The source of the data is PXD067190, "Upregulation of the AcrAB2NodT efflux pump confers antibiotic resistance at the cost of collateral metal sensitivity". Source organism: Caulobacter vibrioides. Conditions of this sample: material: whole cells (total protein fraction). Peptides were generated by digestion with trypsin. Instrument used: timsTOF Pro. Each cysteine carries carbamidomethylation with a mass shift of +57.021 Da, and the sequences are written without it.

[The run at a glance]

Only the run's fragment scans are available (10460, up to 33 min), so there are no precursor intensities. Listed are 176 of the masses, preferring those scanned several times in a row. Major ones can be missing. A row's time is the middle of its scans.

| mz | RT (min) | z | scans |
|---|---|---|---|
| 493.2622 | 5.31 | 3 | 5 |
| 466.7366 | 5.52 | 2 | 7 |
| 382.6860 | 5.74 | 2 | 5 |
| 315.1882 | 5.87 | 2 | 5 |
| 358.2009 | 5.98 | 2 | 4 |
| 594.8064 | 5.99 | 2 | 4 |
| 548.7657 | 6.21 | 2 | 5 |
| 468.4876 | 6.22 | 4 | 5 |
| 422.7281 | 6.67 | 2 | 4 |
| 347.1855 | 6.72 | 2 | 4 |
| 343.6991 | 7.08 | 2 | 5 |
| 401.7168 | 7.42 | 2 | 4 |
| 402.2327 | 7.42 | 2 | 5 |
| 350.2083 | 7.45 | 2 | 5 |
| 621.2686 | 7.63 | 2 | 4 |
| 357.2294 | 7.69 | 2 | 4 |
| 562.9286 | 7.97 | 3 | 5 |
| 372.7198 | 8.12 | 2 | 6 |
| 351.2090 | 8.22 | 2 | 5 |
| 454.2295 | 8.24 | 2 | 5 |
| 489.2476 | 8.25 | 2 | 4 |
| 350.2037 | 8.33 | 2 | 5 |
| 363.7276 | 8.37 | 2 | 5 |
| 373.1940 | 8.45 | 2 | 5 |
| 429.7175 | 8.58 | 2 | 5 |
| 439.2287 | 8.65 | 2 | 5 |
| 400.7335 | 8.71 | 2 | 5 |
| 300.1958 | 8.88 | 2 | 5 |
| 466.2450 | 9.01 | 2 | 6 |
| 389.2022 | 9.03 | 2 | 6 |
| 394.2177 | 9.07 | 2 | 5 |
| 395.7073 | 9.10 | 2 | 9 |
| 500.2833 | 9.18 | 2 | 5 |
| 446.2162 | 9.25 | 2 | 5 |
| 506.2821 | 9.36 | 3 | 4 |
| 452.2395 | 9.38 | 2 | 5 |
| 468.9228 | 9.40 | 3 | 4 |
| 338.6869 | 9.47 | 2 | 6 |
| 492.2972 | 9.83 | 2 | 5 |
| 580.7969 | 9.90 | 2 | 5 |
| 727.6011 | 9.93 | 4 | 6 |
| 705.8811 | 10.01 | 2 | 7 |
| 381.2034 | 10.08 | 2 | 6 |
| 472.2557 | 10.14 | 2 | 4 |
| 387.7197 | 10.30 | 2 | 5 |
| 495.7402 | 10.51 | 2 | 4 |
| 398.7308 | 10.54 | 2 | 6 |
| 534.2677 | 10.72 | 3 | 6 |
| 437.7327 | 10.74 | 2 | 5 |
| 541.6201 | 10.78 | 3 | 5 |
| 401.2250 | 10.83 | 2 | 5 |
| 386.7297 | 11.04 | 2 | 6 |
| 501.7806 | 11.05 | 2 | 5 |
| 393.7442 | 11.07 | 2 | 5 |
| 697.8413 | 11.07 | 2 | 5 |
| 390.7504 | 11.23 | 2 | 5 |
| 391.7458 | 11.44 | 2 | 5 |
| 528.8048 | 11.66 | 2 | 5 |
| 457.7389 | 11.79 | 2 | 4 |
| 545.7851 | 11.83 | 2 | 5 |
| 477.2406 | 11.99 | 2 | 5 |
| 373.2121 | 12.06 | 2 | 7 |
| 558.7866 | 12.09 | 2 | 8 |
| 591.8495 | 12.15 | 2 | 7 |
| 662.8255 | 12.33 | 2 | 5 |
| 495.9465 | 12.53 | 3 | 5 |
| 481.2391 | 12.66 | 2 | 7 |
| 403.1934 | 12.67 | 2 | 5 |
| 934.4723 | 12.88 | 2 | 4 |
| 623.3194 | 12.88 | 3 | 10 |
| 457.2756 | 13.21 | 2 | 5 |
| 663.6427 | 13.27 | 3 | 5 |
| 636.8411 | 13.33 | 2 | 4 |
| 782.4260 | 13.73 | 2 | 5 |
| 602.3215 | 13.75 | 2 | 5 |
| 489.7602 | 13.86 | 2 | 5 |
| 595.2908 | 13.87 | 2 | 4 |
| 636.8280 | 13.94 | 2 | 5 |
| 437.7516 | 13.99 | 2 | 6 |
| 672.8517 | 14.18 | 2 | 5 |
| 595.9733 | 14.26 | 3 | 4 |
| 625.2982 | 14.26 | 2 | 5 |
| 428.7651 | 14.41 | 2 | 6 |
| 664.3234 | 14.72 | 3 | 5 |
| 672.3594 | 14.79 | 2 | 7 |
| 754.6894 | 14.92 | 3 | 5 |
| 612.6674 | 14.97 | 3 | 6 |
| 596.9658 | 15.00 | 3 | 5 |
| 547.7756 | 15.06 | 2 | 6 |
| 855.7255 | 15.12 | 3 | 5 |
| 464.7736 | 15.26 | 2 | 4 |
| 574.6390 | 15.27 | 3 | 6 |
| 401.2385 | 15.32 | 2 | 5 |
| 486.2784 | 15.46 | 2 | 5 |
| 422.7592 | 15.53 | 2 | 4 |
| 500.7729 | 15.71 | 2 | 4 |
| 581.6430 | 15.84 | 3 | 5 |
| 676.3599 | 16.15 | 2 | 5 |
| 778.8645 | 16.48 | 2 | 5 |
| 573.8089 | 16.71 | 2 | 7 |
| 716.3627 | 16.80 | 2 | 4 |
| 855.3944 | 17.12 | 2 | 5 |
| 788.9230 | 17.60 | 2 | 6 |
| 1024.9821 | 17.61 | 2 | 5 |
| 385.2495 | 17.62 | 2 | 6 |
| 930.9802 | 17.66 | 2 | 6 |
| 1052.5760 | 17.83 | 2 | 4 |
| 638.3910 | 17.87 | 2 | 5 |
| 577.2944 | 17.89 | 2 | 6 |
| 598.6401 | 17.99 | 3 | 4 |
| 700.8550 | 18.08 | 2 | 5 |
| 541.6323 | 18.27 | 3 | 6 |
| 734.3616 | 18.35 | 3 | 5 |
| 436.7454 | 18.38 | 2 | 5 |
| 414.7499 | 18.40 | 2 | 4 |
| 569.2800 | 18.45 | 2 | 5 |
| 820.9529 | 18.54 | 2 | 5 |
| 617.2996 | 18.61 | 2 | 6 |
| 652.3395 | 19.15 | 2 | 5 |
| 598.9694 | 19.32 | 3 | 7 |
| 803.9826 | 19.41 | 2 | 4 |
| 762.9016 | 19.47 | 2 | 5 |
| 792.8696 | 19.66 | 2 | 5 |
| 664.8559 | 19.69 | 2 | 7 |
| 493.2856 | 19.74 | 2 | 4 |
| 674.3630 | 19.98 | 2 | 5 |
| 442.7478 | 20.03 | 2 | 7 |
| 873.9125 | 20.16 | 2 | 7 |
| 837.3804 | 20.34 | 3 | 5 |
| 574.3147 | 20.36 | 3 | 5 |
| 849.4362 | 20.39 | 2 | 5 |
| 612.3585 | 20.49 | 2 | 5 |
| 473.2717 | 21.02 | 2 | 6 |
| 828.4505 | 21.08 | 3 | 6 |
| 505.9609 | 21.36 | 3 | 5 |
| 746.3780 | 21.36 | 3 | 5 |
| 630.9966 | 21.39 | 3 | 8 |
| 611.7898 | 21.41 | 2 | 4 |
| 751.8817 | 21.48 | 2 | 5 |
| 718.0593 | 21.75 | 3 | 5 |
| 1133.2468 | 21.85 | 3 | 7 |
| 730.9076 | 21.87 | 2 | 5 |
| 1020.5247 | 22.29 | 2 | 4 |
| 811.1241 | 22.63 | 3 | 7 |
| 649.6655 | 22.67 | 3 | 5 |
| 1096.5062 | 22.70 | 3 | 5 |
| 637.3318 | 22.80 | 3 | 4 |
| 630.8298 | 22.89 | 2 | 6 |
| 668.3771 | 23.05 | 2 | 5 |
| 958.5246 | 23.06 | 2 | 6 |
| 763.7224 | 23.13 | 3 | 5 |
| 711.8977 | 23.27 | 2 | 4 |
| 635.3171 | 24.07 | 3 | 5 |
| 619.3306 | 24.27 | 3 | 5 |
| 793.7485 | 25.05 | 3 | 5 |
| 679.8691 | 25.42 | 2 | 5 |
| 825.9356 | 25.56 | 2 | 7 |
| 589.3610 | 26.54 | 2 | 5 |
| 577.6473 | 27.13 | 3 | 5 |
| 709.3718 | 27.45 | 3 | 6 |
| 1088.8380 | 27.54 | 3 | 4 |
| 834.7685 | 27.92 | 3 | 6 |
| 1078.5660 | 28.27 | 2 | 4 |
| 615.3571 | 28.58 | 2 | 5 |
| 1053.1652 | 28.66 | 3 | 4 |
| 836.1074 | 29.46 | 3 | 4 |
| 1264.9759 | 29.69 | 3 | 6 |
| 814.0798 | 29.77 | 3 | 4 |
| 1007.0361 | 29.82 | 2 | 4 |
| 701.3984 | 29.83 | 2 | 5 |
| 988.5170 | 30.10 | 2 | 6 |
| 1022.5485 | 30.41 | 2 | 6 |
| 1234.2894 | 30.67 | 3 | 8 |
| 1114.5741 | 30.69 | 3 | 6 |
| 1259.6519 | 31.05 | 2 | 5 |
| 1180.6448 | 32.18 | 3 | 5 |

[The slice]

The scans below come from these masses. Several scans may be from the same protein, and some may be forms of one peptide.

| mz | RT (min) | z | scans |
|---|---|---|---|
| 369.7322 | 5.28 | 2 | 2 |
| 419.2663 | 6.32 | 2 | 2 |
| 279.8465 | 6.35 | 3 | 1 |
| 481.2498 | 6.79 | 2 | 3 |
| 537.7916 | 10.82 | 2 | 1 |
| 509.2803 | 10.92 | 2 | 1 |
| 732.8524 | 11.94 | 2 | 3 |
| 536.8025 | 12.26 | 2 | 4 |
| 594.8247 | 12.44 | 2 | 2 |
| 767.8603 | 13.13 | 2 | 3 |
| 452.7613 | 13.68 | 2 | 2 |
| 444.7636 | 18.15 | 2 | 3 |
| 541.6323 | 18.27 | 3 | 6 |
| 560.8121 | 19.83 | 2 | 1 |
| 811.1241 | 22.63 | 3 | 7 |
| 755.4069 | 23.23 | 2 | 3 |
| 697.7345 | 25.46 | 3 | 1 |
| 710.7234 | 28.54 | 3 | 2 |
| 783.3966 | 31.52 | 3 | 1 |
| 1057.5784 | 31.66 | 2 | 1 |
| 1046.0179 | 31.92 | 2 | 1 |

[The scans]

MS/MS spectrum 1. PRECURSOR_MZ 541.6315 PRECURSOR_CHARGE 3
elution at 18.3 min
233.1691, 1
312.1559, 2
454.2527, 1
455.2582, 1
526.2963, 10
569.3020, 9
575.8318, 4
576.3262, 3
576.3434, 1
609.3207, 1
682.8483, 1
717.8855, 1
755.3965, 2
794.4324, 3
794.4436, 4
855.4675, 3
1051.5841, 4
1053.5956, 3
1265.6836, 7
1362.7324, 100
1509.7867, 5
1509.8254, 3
Labelled peaks: 855.4675 = y8, 455.2582 = b5, 526.2963 = b6 +A
Suggested sequence: ALQAAAELPPGTLNTR [0.25]; ILIDGQDISNVPPNK [0.20]
The fragments do not clearly separate these candidates.

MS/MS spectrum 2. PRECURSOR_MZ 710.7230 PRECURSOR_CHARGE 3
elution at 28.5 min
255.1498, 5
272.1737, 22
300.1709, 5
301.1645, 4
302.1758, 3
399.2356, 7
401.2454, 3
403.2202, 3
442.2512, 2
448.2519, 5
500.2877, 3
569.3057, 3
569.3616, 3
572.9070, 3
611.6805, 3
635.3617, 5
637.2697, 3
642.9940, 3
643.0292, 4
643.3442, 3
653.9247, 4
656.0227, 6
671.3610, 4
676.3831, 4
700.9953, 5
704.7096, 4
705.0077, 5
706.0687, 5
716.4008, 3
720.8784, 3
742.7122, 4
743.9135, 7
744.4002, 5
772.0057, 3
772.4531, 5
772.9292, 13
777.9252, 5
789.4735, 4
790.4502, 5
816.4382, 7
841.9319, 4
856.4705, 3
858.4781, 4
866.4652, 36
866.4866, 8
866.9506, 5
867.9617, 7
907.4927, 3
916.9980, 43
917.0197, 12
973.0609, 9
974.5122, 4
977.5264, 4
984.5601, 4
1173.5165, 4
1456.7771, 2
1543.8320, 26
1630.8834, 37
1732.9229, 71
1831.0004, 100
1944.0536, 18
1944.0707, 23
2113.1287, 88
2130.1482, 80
Labelled peaks: 448.2519 = y4, 676.3831 = y6 +VE, 743.9135 = y14 2+, 1543.8320 = y15 +G, 1630.8834 = y16 +S, 866.4652 = y17 2+ +T, 1831.0004 = y18 +V, 1944.0707 = y19 +L, 300.1709 = b2 +WL, 399.2356 = b3 +V, 500.2877 = b4 +T, 671.3610 = b13 2+, 907.4927 = y18-NH3 2+, 569.3057 = b5-H2O, 272.1737 = a2, 704.7096 = parent-H2O 3+, 2130.1482 = parent
Suggested sequence: WLVTSGLNAGDKVIVEGLMK [0.90]
Source protein: HlyD family secretion protein (CC_0808, Q9AA03)

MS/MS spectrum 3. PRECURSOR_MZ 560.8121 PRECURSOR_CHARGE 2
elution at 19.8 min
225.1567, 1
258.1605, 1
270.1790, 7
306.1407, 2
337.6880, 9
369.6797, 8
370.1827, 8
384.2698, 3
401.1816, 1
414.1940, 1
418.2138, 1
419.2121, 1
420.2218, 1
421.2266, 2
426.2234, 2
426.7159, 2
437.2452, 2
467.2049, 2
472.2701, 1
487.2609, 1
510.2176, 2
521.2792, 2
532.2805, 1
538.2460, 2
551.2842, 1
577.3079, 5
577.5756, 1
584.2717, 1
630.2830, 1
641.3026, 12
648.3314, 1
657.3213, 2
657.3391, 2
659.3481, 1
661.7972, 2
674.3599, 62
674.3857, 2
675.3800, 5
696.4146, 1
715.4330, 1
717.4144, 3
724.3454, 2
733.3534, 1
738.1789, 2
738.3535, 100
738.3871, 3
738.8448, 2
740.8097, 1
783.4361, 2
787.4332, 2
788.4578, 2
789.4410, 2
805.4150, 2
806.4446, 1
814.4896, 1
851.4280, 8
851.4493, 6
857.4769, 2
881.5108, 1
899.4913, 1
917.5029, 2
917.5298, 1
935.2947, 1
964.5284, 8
Labelled peaks: 437.2452 = y3 +YVR, 584.2717 = y4 +M[Oxidation], 641.3026 = y5 +G, 738.3535 = y6 +P, 369.6797 = y6 2+, 851.4493 = y7 +L, 426.2234 = y7 2+, 964.5284 = y8 +L, 270.1790 = b3 +GVL, 420.2218 = y3-NH3, 577.3079 = y5-CH4SO, 674.3599 = y6-CH4SO, 783.4361 = b8-CH4SO
Suggested sequence: GVLLPGM[Oxidation]YVR [0.99]
Source protein: HlyD family secretion protein (CC_0808, Q9AA03)

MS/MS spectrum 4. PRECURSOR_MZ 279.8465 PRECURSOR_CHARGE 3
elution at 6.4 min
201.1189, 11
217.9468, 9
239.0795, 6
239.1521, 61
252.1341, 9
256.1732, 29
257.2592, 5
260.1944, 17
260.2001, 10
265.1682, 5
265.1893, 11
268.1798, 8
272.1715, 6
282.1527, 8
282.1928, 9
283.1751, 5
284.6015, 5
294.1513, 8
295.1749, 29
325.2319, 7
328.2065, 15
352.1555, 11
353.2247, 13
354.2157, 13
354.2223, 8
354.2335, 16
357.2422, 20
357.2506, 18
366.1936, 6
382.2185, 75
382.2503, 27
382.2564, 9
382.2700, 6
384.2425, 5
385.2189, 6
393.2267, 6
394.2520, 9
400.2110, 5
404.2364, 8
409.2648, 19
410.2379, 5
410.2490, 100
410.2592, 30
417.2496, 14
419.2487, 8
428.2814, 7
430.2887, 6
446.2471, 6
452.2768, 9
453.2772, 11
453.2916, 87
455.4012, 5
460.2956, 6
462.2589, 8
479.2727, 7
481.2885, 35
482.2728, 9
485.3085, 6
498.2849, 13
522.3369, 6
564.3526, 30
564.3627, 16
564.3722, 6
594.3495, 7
Labelled peaks: 260.1944 = y2 +IK, 357.2506 = y3 +P, 428.2814 = y4 +A, 485.3085 = y5 +G, 256.1732 = b2 +VR, 353.2247 = b3 +P, 410.2490 = b4 +G, 481.2885 = b5 +A, 283.1751 = y6-NH3 2+, 239.1521 = b2-NH3, 393.2267 = b4-NH3, 325.2319 = a3, 382.2503 = a4, 453.2916 = a5, 382.2185 = internal RPGA
Suggested sequence: VRPGAPIK [0.98]
Source protein: HlyD family secretion protein (CC_0808, Q9AA03)

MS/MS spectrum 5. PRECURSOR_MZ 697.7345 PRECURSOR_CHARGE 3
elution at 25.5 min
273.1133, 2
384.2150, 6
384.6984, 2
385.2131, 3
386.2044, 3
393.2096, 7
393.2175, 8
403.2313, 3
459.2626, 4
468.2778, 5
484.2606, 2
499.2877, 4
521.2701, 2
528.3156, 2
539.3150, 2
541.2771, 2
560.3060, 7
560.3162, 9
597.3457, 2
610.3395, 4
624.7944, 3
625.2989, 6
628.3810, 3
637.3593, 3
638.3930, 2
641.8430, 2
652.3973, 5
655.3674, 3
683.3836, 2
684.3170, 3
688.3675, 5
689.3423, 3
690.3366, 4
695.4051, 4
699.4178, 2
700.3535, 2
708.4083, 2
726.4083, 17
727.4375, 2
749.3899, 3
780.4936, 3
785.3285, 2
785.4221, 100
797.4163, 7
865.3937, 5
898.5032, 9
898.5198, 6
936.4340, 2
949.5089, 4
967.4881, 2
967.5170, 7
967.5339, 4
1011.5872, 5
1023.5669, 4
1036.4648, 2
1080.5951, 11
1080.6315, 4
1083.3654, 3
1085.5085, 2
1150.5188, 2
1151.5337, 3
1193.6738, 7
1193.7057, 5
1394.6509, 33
Labelled peaks: 459.2626 = y4, 560.3162 = y5 +T, 688.3675 = y6 +Q, 785.4221 = y7 +P, 393.2175 = y7 2+, 898.5032 = y8 +I, 1011.5872 = y9 +L, 683.3836 = y13 2+, 499.2877 = b5, 655.3674 = b7 +GV, 726.4083 = b8 +A, 967.5170 = b11 +PSG, 1080.5951 = b12 +I, 1193.6738 = b13 +L, 384.2150 = y7-H2O 2+, 384.6984 = y7-NH3 2+, 637.3593 = b7-H2O, 708.4083 = b8-H2O, 949.5089 = b11-H2O, 468.2778 = internal PSGIL
Suggested sequence: AVLSQGVAPSGILIPQTAVNR [0.99]
Source protein: HlyD family secretion protein (CC_0808, Q9AA03)

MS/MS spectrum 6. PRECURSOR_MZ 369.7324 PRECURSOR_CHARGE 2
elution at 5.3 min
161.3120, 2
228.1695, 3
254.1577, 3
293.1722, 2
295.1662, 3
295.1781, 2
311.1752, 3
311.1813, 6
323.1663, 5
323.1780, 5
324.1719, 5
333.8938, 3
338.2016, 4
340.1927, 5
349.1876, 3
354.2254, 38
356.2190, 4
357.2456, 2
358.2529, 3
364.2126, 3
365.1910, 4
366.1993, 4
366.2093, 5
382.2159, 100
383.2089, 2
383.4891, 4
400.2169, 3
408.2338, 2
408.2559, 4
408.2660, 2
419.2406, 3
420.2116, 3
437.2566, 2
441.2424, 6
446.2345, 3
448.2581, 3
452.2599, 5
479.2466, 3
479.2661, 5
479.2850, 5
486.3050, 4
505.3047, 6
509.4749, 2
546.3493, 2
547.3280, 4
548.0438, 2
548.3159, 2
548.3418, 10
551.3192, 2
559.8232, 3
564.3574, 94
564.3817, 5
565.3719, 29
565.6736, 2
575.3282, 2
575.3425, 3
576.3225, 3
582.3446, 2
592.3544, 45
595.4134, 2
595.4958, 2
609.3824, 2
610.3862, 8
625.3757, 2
Compared with scan 4, this peptide measures about 99.07 Da lighter. The peaks in common include scan 4's y3. Shifted by that mass: that scan's b3 to 254.1577 (b2 here), b4 to 311.1813 (b3 here), b5 to 382.2159 (b4 here).
Labelled peaks: 357.2456 = y3 +PIK, 582.3446 = y6 +PGA, 254.1577 = b2 +RP, 311.1813 = b3 +G, 382.2159 = b4 +A, 479.2661 = b5 +P, 592.3544 = b6 +I, 293.1722 = b3-H2O, 364.2126 = b4-H2O, 365.1910 = b4-NH3, 575.3282 = b6-NH3, 564.3574 = a6, 323.1663 = internal PGAP
Suggested sequence: RPGAPIK [0.90]
Source protein: HlyD family secretion protein (CC_0808, Q9AA03)

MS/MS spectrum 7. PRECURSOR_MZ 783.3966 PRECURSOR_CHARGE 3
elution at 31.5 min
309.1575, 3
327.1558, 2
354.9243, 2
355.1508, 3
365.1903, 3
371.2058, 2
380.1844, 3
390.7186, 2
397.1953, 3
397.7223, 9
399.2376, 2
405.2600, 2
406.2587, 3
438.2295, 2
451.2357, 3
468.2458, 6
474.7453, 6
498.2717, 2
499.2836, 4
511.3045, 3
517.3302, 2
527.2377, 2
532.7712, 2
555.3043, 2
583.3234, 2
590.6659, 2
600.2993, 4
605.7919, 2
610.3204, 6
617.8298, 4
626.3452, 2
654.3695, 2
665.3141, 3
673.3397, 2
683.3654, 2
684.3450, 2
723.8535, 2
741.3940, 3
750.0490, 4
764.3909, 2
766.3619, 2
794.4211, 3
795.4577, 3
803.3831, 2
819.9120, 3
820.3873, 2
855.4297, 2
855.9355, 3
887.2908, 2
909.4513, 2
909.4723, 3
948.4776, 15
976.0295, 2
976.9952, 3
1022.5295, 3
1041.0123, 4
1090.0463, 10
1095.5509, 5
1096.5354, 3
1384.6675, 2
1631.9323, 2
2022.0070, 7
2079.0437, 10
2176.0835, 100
Labelled peaks: 517.3302 = y4, 948.4776 = y9, 474.7453 = y9 2+, 1095.5509 = y10 +F, 2022.0070 = y20, 2079.0437 = y21 +G, 2176.0835 = y22 +P, 527.2377 = b6, 309.1575 = b4-H2O, 380.1844 = b5-H2O, 764.3909 = b9-H2O, 468.2458 = internal PGAEL
Suggested sequence: TAPGAELAAAIDATFGGMDALKEK [0.90]
Source protein: Superoxide dismutase (B7Z12_01185, A0A258DE13)

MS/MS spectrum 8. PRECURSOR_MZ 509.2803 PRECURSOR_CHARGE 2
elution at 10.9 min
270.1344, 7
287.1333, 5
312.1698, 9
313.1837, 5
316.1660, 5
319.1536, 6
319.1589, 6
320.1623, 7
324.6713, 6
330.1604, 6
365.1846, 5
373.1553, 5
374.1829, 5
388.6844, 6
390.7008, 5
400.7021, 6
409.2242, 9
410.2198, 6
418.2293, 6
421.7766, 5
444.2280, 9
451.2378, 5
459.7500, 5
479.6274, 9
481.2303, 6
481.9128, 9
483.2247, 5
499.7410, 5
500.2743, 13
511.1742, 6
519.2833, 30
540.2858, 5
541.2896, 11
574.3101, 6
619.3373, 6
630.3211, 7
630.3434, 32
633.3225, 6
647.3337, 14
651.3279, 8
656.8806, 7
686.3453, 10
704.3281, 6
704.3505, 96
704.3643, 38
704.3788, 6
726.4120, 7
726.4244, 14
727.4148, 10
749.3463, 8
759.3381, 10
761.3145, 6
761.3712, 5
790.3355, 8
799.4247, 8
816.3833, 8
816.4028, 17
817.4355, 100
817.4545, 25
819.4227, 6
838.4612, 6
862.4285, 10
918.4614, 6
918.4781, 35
Labelled peaks: 319.1589 = y3 +GDK, 418.2293 = y4 +V, 519.2833 = y5 +T, 647.3337 = y6 +Q, 704.3505 = y7 +G, 817.4355 = y8 +L, 409.2242 = y8 2+, 918.4781 = y9 +T, 459.7500 = y9 2+, 630.3211 = y6-NH3, 686.3453 = y7-H2O, 799.4247 = y8-H2O, 451.2378 = y9-NH3 2+, 500.2743 = parent-H2O 2+, 287.1333 = internal GQT
Suggested sequence: VTLGQTVGDK [0.99]
Source protein: HlyD family secretion protein (CC_0808, Q9AA03)

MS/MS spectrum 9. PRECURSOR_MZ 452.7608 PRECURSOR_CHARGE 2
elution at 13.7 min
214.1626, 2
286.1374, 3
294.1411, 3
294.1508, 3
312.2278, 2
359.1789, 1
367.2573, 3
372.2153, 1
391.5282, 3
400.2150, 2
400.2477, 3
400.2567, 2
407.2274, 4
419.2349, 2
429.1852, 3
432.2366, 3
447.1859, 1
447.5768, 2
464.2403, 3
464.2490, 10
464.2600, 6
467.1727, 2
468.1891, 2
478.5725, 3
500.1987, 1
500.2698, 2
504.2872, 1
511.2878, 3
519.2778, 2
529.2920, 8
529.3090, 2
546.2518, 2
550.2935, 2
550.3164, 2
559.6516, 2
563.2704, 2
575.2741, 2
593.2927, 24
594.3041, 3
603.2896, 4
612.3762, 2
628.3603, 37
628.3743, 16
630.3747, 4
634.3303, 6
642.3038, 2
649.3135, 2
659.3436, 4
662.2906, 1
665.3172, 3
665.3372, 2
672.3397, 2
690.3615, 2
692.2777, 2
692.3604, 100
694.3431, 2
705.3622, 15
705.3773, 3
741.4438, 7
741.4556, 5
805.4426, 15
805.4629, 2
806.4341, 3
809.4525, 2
Labelled peaks: 294.1508 = y2 +M[Oxidation]K, 407.2274 = y3 +L, 464.2490 = y4 +G, 593.2927 = y5 +E, 692.3604 = y6 +V, 805.4426 = y7 +I, 312.2278 = b3 +VIV, 529.2920 = y5-CH4SO, 575.2741 = y5-H2O, 628.3603 = y6-CH4SO, 741.4438 = y7-CH4SO, 286.1374 = internal VEG, 447.1859 = internal EGLM[Oxidation]
Suggested sequence: VIVEGLM[Oxidation]K [0.99]
Source protein: HlyD family secretion protein (CC_0808, Q9AA03)

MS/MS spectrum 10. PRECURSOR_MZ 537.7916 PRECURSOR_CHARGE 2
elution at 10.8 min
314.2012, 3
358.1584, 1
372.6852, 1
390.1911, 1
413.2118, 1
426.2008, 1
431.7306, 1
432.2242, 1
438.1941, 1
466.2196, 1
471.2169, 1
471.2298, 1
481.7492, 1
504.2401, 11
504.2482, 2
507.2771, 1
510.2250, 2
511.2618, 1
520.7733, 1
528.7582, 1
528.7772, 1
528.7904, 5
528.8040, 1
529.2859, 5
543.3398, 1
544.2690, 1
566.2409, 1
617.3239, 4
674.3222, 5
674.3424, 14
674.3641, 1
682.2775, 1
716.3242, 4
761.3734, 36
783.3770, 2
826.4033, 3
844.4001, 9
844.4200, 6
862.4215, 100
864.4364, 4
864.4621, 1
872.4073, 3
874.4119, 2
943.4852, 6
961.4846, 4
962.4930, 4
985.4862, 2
Labelled peaks: 390.1911 = y4, 504.2401 = y5 +N, 617.3239 = y6 +L, 674.3424 = y7 +G, 761.3734 = y8 +S, 862.4215 = y9 +T, 961.4846 = y10 +V, 314.2012 = b3 +LVT, 372.6852 = y8-NH3 2+, 844.4200 = y9-H2O, 943.4852 = y10-H2O, 528.7904 = parent-H2O 2+, 529.2859 = parent-NH3 2+, 962.4930 = y10 13C
Suggested sequence: LVTSGLNAGDK [0.99]
Source protein: HlyD family secretion protein (CC_0808, Q9AA03)

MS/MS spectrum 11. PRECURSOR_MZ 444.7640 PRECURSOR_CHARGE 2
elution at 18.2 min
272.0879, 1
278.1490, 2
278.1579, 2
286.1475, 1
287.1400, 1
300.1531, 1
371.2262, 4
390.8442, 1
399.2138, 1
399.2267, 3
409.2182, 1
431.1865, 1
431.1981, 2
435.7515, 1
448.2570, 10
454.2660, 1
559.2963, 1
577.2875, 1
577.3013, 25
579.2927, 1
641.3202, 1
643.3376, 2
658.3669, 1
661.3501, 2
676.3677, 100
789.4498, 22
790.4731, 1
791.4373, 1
Compared with scan 9, the neutral mass is about 15.99 Da lighter. Moved by the same mass: that scan's y2 to 278.1490, y4 to 448.2570, y5 to 577.3013, y6 to 676.3677, y7 to 789.4498.
Labelled peaks: 278.1490 = y2 +MK, 448.2570 = y4 +GL, 577.3013 = y5 +E, 676.3677 = y6 +V, 789.4498 = y7 +I, 300.1531 = internal EGL
Suggested sequence: VIVEGLMK [0.99]
Source protein: HlyD family secretion protein (CC_0808, Q9AA03)

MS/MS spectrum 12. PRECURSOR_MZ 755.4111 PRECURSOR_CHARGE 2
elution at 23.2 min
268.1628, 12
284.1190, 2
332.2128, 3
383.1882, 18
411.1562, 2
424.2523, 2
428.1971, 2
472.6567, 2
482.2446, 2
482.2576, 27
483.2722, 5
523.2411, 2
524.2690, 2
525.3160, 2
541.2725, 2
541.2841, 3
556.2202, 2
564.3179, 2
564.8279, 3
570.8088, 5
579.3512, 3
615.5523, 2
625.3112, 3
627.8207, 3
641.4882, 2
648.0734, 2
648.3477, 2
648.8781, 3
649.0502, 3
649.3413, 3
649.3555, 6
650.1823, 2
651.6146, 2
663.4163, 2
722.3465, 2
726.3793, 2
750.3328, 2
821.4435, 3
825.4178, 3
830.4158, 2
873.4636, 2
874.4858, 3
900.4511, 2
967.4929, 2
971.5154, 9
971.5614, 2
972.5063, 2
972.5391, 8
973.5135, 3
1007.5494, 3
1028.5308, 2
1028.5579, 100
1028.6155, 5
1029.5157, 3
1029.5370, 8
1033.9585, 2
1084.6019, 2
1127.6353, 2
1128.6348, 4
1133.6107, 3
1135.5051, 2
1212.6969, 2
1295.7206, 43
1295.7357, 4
Labelled peaks: 1028.5579 = y10, 1127.6353 = y11 +V, 564.3179 = y11 2+, 1295.7206 = y13 +PA, 383.1882 = b4, 482.2576 = b5 +V, 821.4435 = b8 +PIE, 268.1628 = internal PAV
Suggested sequence: VDPAVPIEDVAGTVK [0.90]
Source protein: Oxidoreductase, aldo/keto reductase family (CC_3002, Q9A441)

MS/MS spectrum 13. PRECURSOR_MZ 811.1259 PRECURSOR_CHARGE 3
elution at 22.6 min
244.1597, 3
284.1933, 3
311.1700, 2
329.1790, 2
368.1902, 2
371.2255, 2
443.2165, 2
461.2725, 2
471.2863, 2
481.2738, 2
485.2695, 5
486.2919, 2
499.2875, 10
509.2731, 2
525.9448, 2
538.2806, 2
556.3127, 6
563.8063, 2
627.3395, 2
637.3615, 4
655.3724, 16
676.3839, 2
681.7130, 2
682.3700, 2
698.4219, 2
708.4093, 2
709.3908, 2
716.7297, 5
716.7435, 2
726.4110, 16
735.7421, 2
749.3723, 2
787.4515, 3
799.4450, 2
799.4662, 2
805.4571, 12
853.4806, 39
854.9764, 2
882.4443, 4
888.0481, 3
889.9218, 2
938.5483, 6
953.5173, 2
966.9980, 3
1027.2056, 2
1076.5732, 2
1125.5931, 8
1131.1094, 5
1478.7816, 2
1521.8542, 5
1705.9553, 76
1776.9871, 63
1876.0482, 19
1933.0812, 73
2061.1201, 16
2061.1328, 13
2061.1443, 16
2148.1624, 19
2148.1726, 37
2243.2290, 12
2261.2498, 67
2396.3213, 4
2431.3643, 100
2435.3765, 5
Compared with scan 5, the neutral mass is about 340.17 Da heavier. The peaks in common include scan 5's b5, b7 and b8. Shifted by that mass, divided by the ion's charge: that scan's y4 to 799.4450 (y7 here), y7 to 1125.5931 (y10 here), y13 2+ to 853.4806 (y16 2+ here).
Labelled peaks: 799.4450 = y7, 1125.5931 = y10 +PQT, 676.3839 = y12 2+ +LI, 1521.8542 = y14 +GI, 1705.9553 = y16 +PS, 853.4806 = y16 2+, 1776.9871 = y17 +A, 1876.0482 = y18 +V, 938.5483 = y18 2+, 1933.0812 = y19 +G, 2061.1443 = y20 +Q, 2148.1726 = y21 +S, 716.7297 = y21 3+, 2261.2498 = y22 +L, 284.1933 = b3 +AVL, 371.2255 = b4 +S, 499.2875 = b5 +Q, 556.3127 = b6 +G, 655.3724 = b7 +V, 726.4110 = b8 +A, 2243.2290 = y22-H2O, 481.2738 = b5-H2O, 637.3615 = b7-H2O, 708.4093 = b8-H2O, 709.3908 = b8-NH3, 805.4571 = parent-NH3 3+, 2431.3643 = parent, 311.1700 = internal LSQ-H2O, 329.1790 = internal LSQ
Suggested sequence: AVLSQGVAPSGILIPQTAVNRDPK [0.90]
Source protein: HlyD family secretion protein (CC_0808, Q9AA03)

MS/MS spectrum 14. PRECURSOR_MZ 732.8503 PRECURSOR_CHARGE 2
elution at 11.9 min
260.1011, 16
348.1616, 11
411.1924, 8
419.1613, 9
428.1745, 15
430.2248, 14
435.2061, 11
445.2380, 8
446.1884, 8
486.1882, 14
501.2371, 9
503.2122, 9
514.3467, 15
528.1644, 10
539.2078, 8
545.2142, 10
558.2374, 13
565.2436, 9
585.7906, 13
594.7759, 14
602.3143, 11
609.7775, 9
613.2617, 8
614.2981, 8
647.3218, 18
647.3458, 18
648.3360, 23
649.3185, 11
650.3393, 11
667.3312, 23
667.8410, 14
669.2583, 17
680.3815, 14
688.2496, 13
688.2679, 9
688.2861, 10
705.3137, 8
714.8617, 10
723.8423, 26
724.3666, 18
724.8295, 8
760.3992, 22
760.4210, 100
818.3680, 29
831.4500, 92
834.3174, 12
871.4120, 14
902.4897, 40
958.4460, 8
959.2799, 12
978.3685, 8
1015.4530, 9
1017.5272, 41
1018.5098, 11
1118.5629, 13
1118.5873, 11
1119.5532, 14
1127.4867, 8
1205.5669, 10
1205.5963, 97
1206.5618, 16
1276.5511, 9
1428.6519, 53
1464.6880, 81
Labelled peaks: 760.4210 = y7, 831.4500 = y8 +A, 902.4897 = y9 +A, 1017.5272 = y10 +D, 1118.5629 = y11 +T, 1205.5963 = y12 +S, 667.3312 = y13 2+ +Q, 818.3680 = b8, 430.2248 = y4-NH3, 723.8423 = parent-H2O 2+, 1464.6880 = parent
Suggested sequence: MQSTDAALAEQATK [0.99]
Source protein: 17 kDa surface antigen (B7Z12_01910, A0A258DE05)

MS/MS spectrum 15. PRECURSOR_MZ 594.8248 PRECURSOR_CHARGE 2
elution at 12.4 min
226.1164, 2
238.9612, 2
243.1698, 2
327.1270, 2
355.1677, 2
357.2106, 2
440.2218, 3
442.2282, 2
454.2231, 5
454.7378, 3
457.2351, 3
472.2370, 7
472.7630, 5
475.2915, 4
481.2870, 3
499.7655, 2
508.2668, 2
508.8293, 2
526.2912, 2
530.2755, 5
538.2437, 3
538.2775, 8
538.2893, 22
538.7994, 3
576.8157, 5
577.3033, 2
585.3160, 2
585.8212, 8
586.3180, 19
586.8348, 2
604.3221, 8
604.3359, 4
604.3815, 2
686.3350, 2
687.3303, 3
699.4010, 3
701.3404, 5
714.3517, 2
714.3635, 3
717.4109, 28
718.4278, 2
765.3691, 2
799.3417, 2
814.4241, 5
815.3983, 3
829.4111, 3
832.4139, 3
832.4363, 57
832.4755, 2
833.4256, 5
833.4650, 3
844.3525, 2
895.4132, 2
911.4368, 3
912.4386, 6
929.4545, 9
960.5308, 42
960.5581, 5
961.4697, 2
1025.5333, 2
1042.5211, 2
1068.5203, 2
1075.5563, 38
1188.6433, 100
Labelled peaks: 832.4363 = y6, 961.4697 = y7 +E, 357.2106 = b3 +VKE, 699.4010 = b5 +WR, 814.4241 = b6 +D, 815.3983 = y6-NH3, 472.2370 = y7-H2O 2+, 585.8212 = parent-H2O 2+, 586.3180 = parent-NH3 2+, 1188.6433 = parent
Suggested sequence: VKEWRDVTR [0.25]
Source protein: Cupin-like domain-containing protein (CA606_13825, A0A290MTZ9), if the peptide is right

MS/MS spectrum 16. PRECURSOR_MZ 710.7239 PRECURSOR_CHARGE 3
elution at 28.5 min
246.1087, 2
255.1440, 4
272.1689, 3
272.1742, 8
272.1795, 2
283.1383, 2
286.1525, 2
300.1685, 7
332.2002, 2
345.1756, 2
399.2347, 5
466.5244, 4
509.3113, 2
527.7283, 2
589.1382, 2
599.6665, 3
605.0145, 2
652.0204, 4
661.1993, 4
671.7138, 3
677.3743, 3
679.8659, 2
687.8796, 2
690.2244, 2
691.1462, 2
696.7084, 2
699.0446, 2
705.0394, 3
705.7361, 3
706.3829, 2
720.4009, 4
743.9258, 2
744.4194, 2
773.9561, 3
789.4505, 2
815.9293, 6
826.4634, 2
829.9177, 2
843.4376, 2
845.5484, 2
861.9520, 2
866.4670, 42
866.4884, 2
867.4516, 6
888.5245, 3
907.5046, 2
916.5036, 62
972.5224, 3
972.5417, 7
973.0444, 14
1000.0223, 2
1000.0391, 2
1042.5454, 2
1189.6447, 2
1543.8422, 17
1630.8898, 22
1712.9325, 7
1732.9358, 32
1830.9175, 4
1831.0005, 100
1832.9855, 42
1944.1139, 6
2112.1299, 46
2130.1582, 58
The same precursor as scan 2 and at about the same time. Shared peaks include that scan's b2, b3, y14 2+, y15, y16, y17 2+ and y18.
Labelled peaks: 789.4505 = y7, 888.5245 = y8 +V, 743.9258 = y14 2+, 1543.8422 = y15 +G, 1630.8898 = y16 +S, 815.9293 = y16 2+, 866.4670 = y17 2+ +T, 1831.0005 = y18 +V, 1944.1139 = y19 +L, 972.5417 = y19 2+, 300.1685 = b2 +WL, 399.2347 = b3 +V, 907.5046 = y18-NH3 2+, 861.9520 = b17-NH3 2+, 272.1742 = a2, 705.0394 = parent-NH3 3+, 2130.1582 = parent, 246.1087 = internal TSG, 345.1756 = internal VTSG, 973.0444 = y19 2+ 13C
Suggested sequence: WLVTSGLNAGDKVIVEGLMK [0.90]
Source protein: HlyD family secretion protein (CC_0808, Q9AA03)

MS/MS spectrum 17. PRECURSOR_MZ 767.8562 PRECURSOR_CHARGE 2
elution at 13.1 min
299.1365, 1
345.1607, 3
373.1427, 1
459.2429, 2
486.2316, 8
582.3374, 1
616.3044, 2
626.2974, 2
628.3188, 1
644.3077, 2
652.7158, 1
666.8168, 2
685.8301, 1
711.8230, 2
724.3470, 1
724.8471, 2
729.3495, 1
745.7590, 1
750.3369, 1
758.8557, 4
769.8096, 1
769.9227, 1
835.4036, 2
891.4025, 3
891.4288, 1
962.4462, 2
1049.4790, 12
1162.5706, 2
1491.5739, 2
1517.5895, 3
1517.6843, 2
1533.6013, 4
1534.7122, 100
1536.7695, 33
Labelled peaks: 891.4288 = y9, 962.4462 = y10 +A, 1049.4790 = y11 +S, 1162.5706 = y12 +I, 724.3470 = y15 2+ +PGM, 486.2316 = b5, 644.3077 = b7 +SA, 666.8168 = y14-H2O 2+, 626.2974 = b7-H2O, 758.8557 = parent-H2O 2+, 1534.7122 = parent, 724.8471 = y15 2+ 13C
Suggested sequence: SPGMISAGTESGVGER [0.90]
Source protein: DUF4139 domain-containing protein (CC_1038, Q9A9F0)

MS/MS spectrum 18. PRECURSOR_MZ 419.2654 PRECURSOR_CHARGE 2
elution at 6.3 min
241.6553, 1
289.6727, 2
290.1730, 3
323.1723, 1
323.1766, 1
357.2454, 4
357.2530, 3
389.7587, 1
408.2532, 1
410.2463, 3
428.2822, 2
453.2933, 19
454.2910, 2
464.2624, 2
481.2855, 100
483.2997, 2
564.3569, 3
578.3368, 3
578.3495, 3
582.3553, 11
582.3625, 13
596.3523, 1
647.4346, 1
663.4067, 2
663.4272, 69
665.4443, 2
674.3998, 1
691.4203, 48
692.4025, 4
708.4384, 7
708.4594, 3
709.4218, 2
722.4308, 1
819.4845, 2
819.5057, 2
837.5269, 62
The same neutral mass as scan 4, in a different charge state and at about the same time. Shared peaks include scan 4's b4, b5, y3 and y4.
Labelled peaks: 357.2530 = y3 +PIK, 428.2822 = y4 +A, 582.3625 = y6 +PG, 410.2463 = b4, 481.2855 = b5 +A, 578.3368 = b6 +P, 289.6727 = b6 2+, 691.4203 = b7 +I, 464.2624 = b5-NH3, 674.3998 = b7-NH3, 453.2933 = a5, 663.4272 = a7, 837.5269 = parent, 323.1723 = internal PGAP
Suggested sequence: VRPGAPIK [0.99]
Source protein: HlyD family secretion protein (CC_0808, Q9AA03)

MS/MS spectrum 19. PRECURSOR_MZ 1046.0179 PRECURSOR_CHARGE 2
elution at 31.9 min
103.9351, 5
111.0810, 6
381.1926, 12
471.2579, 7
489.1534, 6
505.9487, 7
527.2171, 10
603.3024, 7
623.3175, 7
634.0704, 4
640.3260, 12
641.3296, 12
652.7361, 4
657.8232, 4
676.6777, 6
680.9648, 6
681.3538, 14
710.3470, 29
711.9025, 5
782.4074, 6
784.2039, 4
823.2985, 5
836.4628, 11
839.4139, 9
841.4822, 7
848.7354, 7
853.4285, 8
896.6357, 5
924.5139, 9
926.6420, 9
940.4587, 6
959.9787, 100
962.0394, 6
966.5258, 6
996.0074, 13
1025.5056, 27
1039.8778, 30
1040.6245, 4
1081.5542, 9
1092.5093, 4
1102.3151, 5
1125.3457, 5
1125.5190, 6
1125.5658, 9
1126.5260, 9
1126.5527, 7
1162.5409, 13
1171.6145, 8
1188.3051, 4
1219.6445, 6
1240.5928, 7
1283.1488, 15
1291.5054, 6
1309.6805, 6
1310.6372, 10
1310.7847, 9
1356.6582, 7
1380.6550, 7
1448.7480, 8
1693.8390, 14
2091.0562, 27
Labelled peaks: 1125.5190 = y11, 1693.8390 = y17, 959.9787 = y20 2+ +PGA, 640.3260 = b7, 782.4074 = b9 +AA, 853.4285 = b10 +A, 966.5258 = b11 +I, 1081.5542 = b12 +D
Suggested sequence: TAPGAELAAAIDATFGGMDALK [0.90]
Source protein: Superoxide dismutase (B7Z12_01185, A0A258DE13)

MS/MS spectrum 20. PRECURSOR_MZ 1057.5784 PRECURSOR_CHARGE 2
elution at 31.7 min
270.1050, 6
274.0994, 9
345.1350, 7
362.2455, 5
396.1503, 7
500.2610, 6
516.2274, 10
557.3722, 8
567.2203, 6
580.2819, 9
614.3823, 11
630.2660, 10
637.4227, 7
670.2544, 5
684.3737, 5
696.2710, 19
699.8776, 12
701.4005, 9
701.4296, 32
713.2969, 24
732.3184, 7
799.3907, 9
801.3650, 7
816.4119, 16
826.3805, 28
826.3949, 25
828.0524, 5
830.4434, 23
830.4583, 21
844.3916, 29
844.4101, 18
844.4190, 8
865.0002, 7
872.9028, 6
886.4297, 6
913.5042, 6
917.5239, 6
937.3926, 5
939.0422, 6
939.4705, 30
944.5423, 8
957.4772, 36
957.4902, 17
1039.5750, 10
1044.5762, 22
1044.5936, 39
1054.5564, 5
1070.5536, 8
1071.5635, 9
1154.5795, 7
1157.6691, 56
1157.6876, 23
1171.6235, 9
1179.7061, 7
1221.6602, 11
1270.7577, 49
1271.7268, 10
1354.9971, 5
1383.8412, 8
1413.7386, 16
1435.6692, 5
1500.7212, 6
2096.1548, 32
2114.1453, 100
Labelled peaks: 557.3722 = y5, 614.3823 = y6 +G, 701.4296 = y7 +S, 830.4583 = y8 +E, 1044.5936 = y10 +TL, 1157.6691 = y11 +L, 1270.7577 = y12 +I, 1383.8412 = y13 +L, 274.0994 = b3 +SAD, 516.2274 = b5 +LE, 630.2660 = b6 +N, 844.4101 = b8 +TL, 957.4902 = b9 +I, 1070.5536 = b10 +L, 1171.6235 = b11 +T, 1413.7386 = b13 +LE, 713.2969 = b7-H2O, 826.3949 = b8-H2O, 939.4705 = b9-H2O, 1154.5795 = b11-NH3, 816.4119 = a8, 2114.1453 = parent, 1071.5635 = b10 13C
Suggested sequence: SADLENTLILTLESGPVTIK [0.99]
Source protein: Peptidyl-prolyl cis-trans isomerase (CA606_04175, A0A290MTD7)

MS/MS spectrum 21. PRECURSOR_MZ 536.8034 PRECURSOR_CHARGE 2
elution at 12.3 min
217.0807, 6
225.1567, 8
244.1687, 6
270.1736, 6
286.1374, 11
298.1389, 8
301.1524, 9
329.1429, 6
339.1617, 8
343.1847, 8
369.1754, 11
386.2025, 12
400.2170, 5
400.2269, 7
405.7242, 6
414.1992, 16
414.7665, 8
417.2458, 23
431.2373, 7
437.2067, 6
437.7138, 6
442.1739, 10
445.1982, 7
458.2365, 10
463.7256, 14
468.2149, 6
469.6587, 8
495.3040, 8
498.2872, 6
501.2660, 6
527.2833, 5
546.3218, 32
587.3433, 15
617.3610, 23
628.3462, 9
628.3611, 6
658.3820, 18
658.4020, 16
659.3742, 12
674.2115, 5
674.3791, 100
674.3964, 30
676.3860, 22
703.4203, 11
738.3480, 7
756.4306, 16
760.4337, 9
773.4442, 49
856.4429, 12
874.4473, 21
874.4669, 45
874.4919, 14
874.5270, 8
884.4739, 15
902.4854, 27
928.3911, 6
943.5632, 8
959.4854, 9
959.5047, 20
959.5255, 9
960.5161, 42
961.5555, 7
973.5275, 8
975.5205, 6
Labelled peaks: 546.3218 = y5, 617.3610 = y6 +A, 674.3791 = y7 +G, 773.4442 = y8 +V, 902.4854 = y9 +E, 959.5255 = y10 +G, 527.2833 = b6, 756.4306 = y8-NH3, 884.4739 = y9-H2O, 286.1374 = internal GEV, 400.2170 = internal GQLT
Suggested sequence: IGEVGAGQLTK [0.99]
Source protein: Oxidoreductase (CC_1574, Q9A7Z3)

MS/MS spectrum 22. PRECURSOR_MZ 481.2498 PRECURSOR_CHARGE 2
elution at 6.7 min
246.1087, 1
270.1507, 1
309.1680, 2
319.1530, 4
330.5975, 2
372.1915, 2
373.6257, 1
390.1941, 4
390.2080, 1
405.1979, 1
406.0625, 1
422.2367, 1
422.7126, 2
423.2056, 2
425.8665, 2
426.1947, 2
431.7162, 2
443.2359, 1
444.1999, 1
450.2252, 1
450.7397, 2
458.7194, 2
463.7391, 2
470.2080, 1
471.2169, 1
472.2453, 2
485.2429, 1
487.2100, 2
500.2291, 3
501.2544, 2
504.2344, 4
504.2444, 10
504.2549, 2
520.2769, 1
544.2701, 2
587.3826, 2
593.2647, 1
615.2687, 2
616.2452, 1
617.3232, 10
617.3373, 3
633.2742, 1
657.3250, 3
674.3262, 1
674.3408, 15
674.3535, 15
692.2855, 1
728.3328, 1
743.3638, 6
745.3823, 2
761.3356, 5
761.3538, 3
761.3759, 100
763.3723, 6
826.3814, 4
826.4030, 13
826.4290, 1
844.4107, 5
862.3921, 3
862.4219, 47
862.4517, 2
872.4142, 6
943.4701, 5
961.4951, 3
Against scan 10, this peptide measures about 113.08 Da lighter. Recurring here: scan 10's y4, y5, y6, y7, y8 and y9.
Labelled peaks: 390.1941 = y4, 504.2444 = y5 +N, 617.3232 = y6 +L, 309.1680 = y6 2+, 674.3408 = y7 +G, 761.3759 = y8 +S, 862.4219 = y9 +T, 431.7162 = y9 2+, 372.1915 = y4-H2O, 487.2100 = y5-NH3, 657.3250 = y7-NH3, 743.3638 = y8-H2O, 844.4107 = y9-H2O, 422.7126 = y9-H2O 2+, 423.2056 = y9-NH3 2+, 472.2453 = parent-H2O 2+, 961.4951 = parent, 246.1087 = internal TSG
Suggested sequence: VTSGLNAGDK [0.99]
Source protein: HlyD family secretion protein (CC_0808, Q9AA03)

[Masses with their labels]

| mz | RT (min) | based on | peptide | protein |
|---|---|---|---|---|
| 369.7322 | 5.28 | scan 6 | RPGAPIK | HlyD family secretion protein (Q9AA03) |
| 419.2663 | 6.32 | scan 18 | VRPGAPIK | HlyD family secretion protein (Q9AA03) |
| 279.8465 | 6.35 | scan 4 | VRPGAPIK | HlyD family secretion protein (Q9AA03) |
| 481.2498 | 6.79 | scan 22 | VTSGLNAGDK | HlyD family secretion protein (Q9AA03) |
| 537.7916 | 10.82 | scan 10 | LVTSGLNAGDK | HlyD family secretion protein (Q9AA03) |
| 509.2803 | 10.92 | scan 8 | VTLGQTVGDK | HlyD family secretion protein (Q9AA03) |
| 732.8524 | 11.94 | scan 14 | MQSTDAALAEQATK | 17 kDa surface antigen (A0A258DE05) |
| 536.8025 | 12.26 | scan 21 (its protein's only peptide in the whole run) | IGEVGAGQLTK | Oxidoreductase (Q9A7Z3) (rests on one peptide) |
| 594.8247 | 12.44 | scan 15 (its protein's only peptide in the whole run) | VKEWRDVTR (only a guess) | Cupin-like domain-containing protein (A0A290MTZ9), if the peptide is right (rests on one peptide) |
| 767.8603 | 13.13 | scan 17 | SPGMISAGTESGVGER | DUF4139 domain-containing protein (Q9A9F0) |
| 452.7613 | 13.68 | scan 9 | VIVEGLM[Oxidation]K | HlyD family secretion protein (Q9AA03) |
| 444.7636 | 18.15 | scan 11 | VIVEGLMK | HlyD family secretion protein (Q9AA03) |
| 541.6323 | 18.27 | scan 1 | ALQAAAELPPGTLNTR (only a guess) | - |
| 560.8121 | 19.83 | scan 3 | GVLLPGM[Oxidation]YVR | HlyD family secretion protein (Q9AA03) |
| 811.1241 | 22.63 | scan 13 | AVLSQGVAPSGILIPQTAVNRDPK | HlyD family secretion protein (Q9AA03) |
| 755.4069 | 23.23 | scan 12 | VDPAVPIEDVAGTVK | Oxidoreductase, aldo/keto reductase family (Q9A441) |
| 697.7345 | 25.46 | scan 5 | AVLSQGVAPSGILIPQTAVNR | HlyD family secretion protein (Q9AA03) |
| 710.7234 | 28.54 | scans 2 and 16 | WLVTSGLNAGDKVIVEGLMK | HlyD family secretion protein (Q9AA03) |
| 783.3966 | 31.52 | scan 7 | TAPGAELAAAIDATFGGMDALKEK | Superoxide dismutase (A0A258DE13) |
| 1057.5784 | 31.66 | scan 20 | SADLENTLILTLESGPVTIK | Peptidyl-prolyl cis-trans isomerase (A0A290MTD7) |
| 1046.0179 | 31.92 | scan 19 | TAPGAELAAAIDATFGGMDALK | Superoxide dismutase (A0A258DE13) |

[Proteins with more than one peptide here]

- Scans 2, 3, 4, 5, 6, 8, 9, 10, 11, 13, 16, 18 and 22: 10 peptides of HlyD family secretion protein (CC_0808, Q9AA03). These scans cover residues 286-319 and 337-374 of its 388 residues.
- Scans 7 and 19: 2 peptides of Superoxide dismutase (B7Z12_01185, A0A258DE13). These scans cover residues 85-108 of its 206 residues.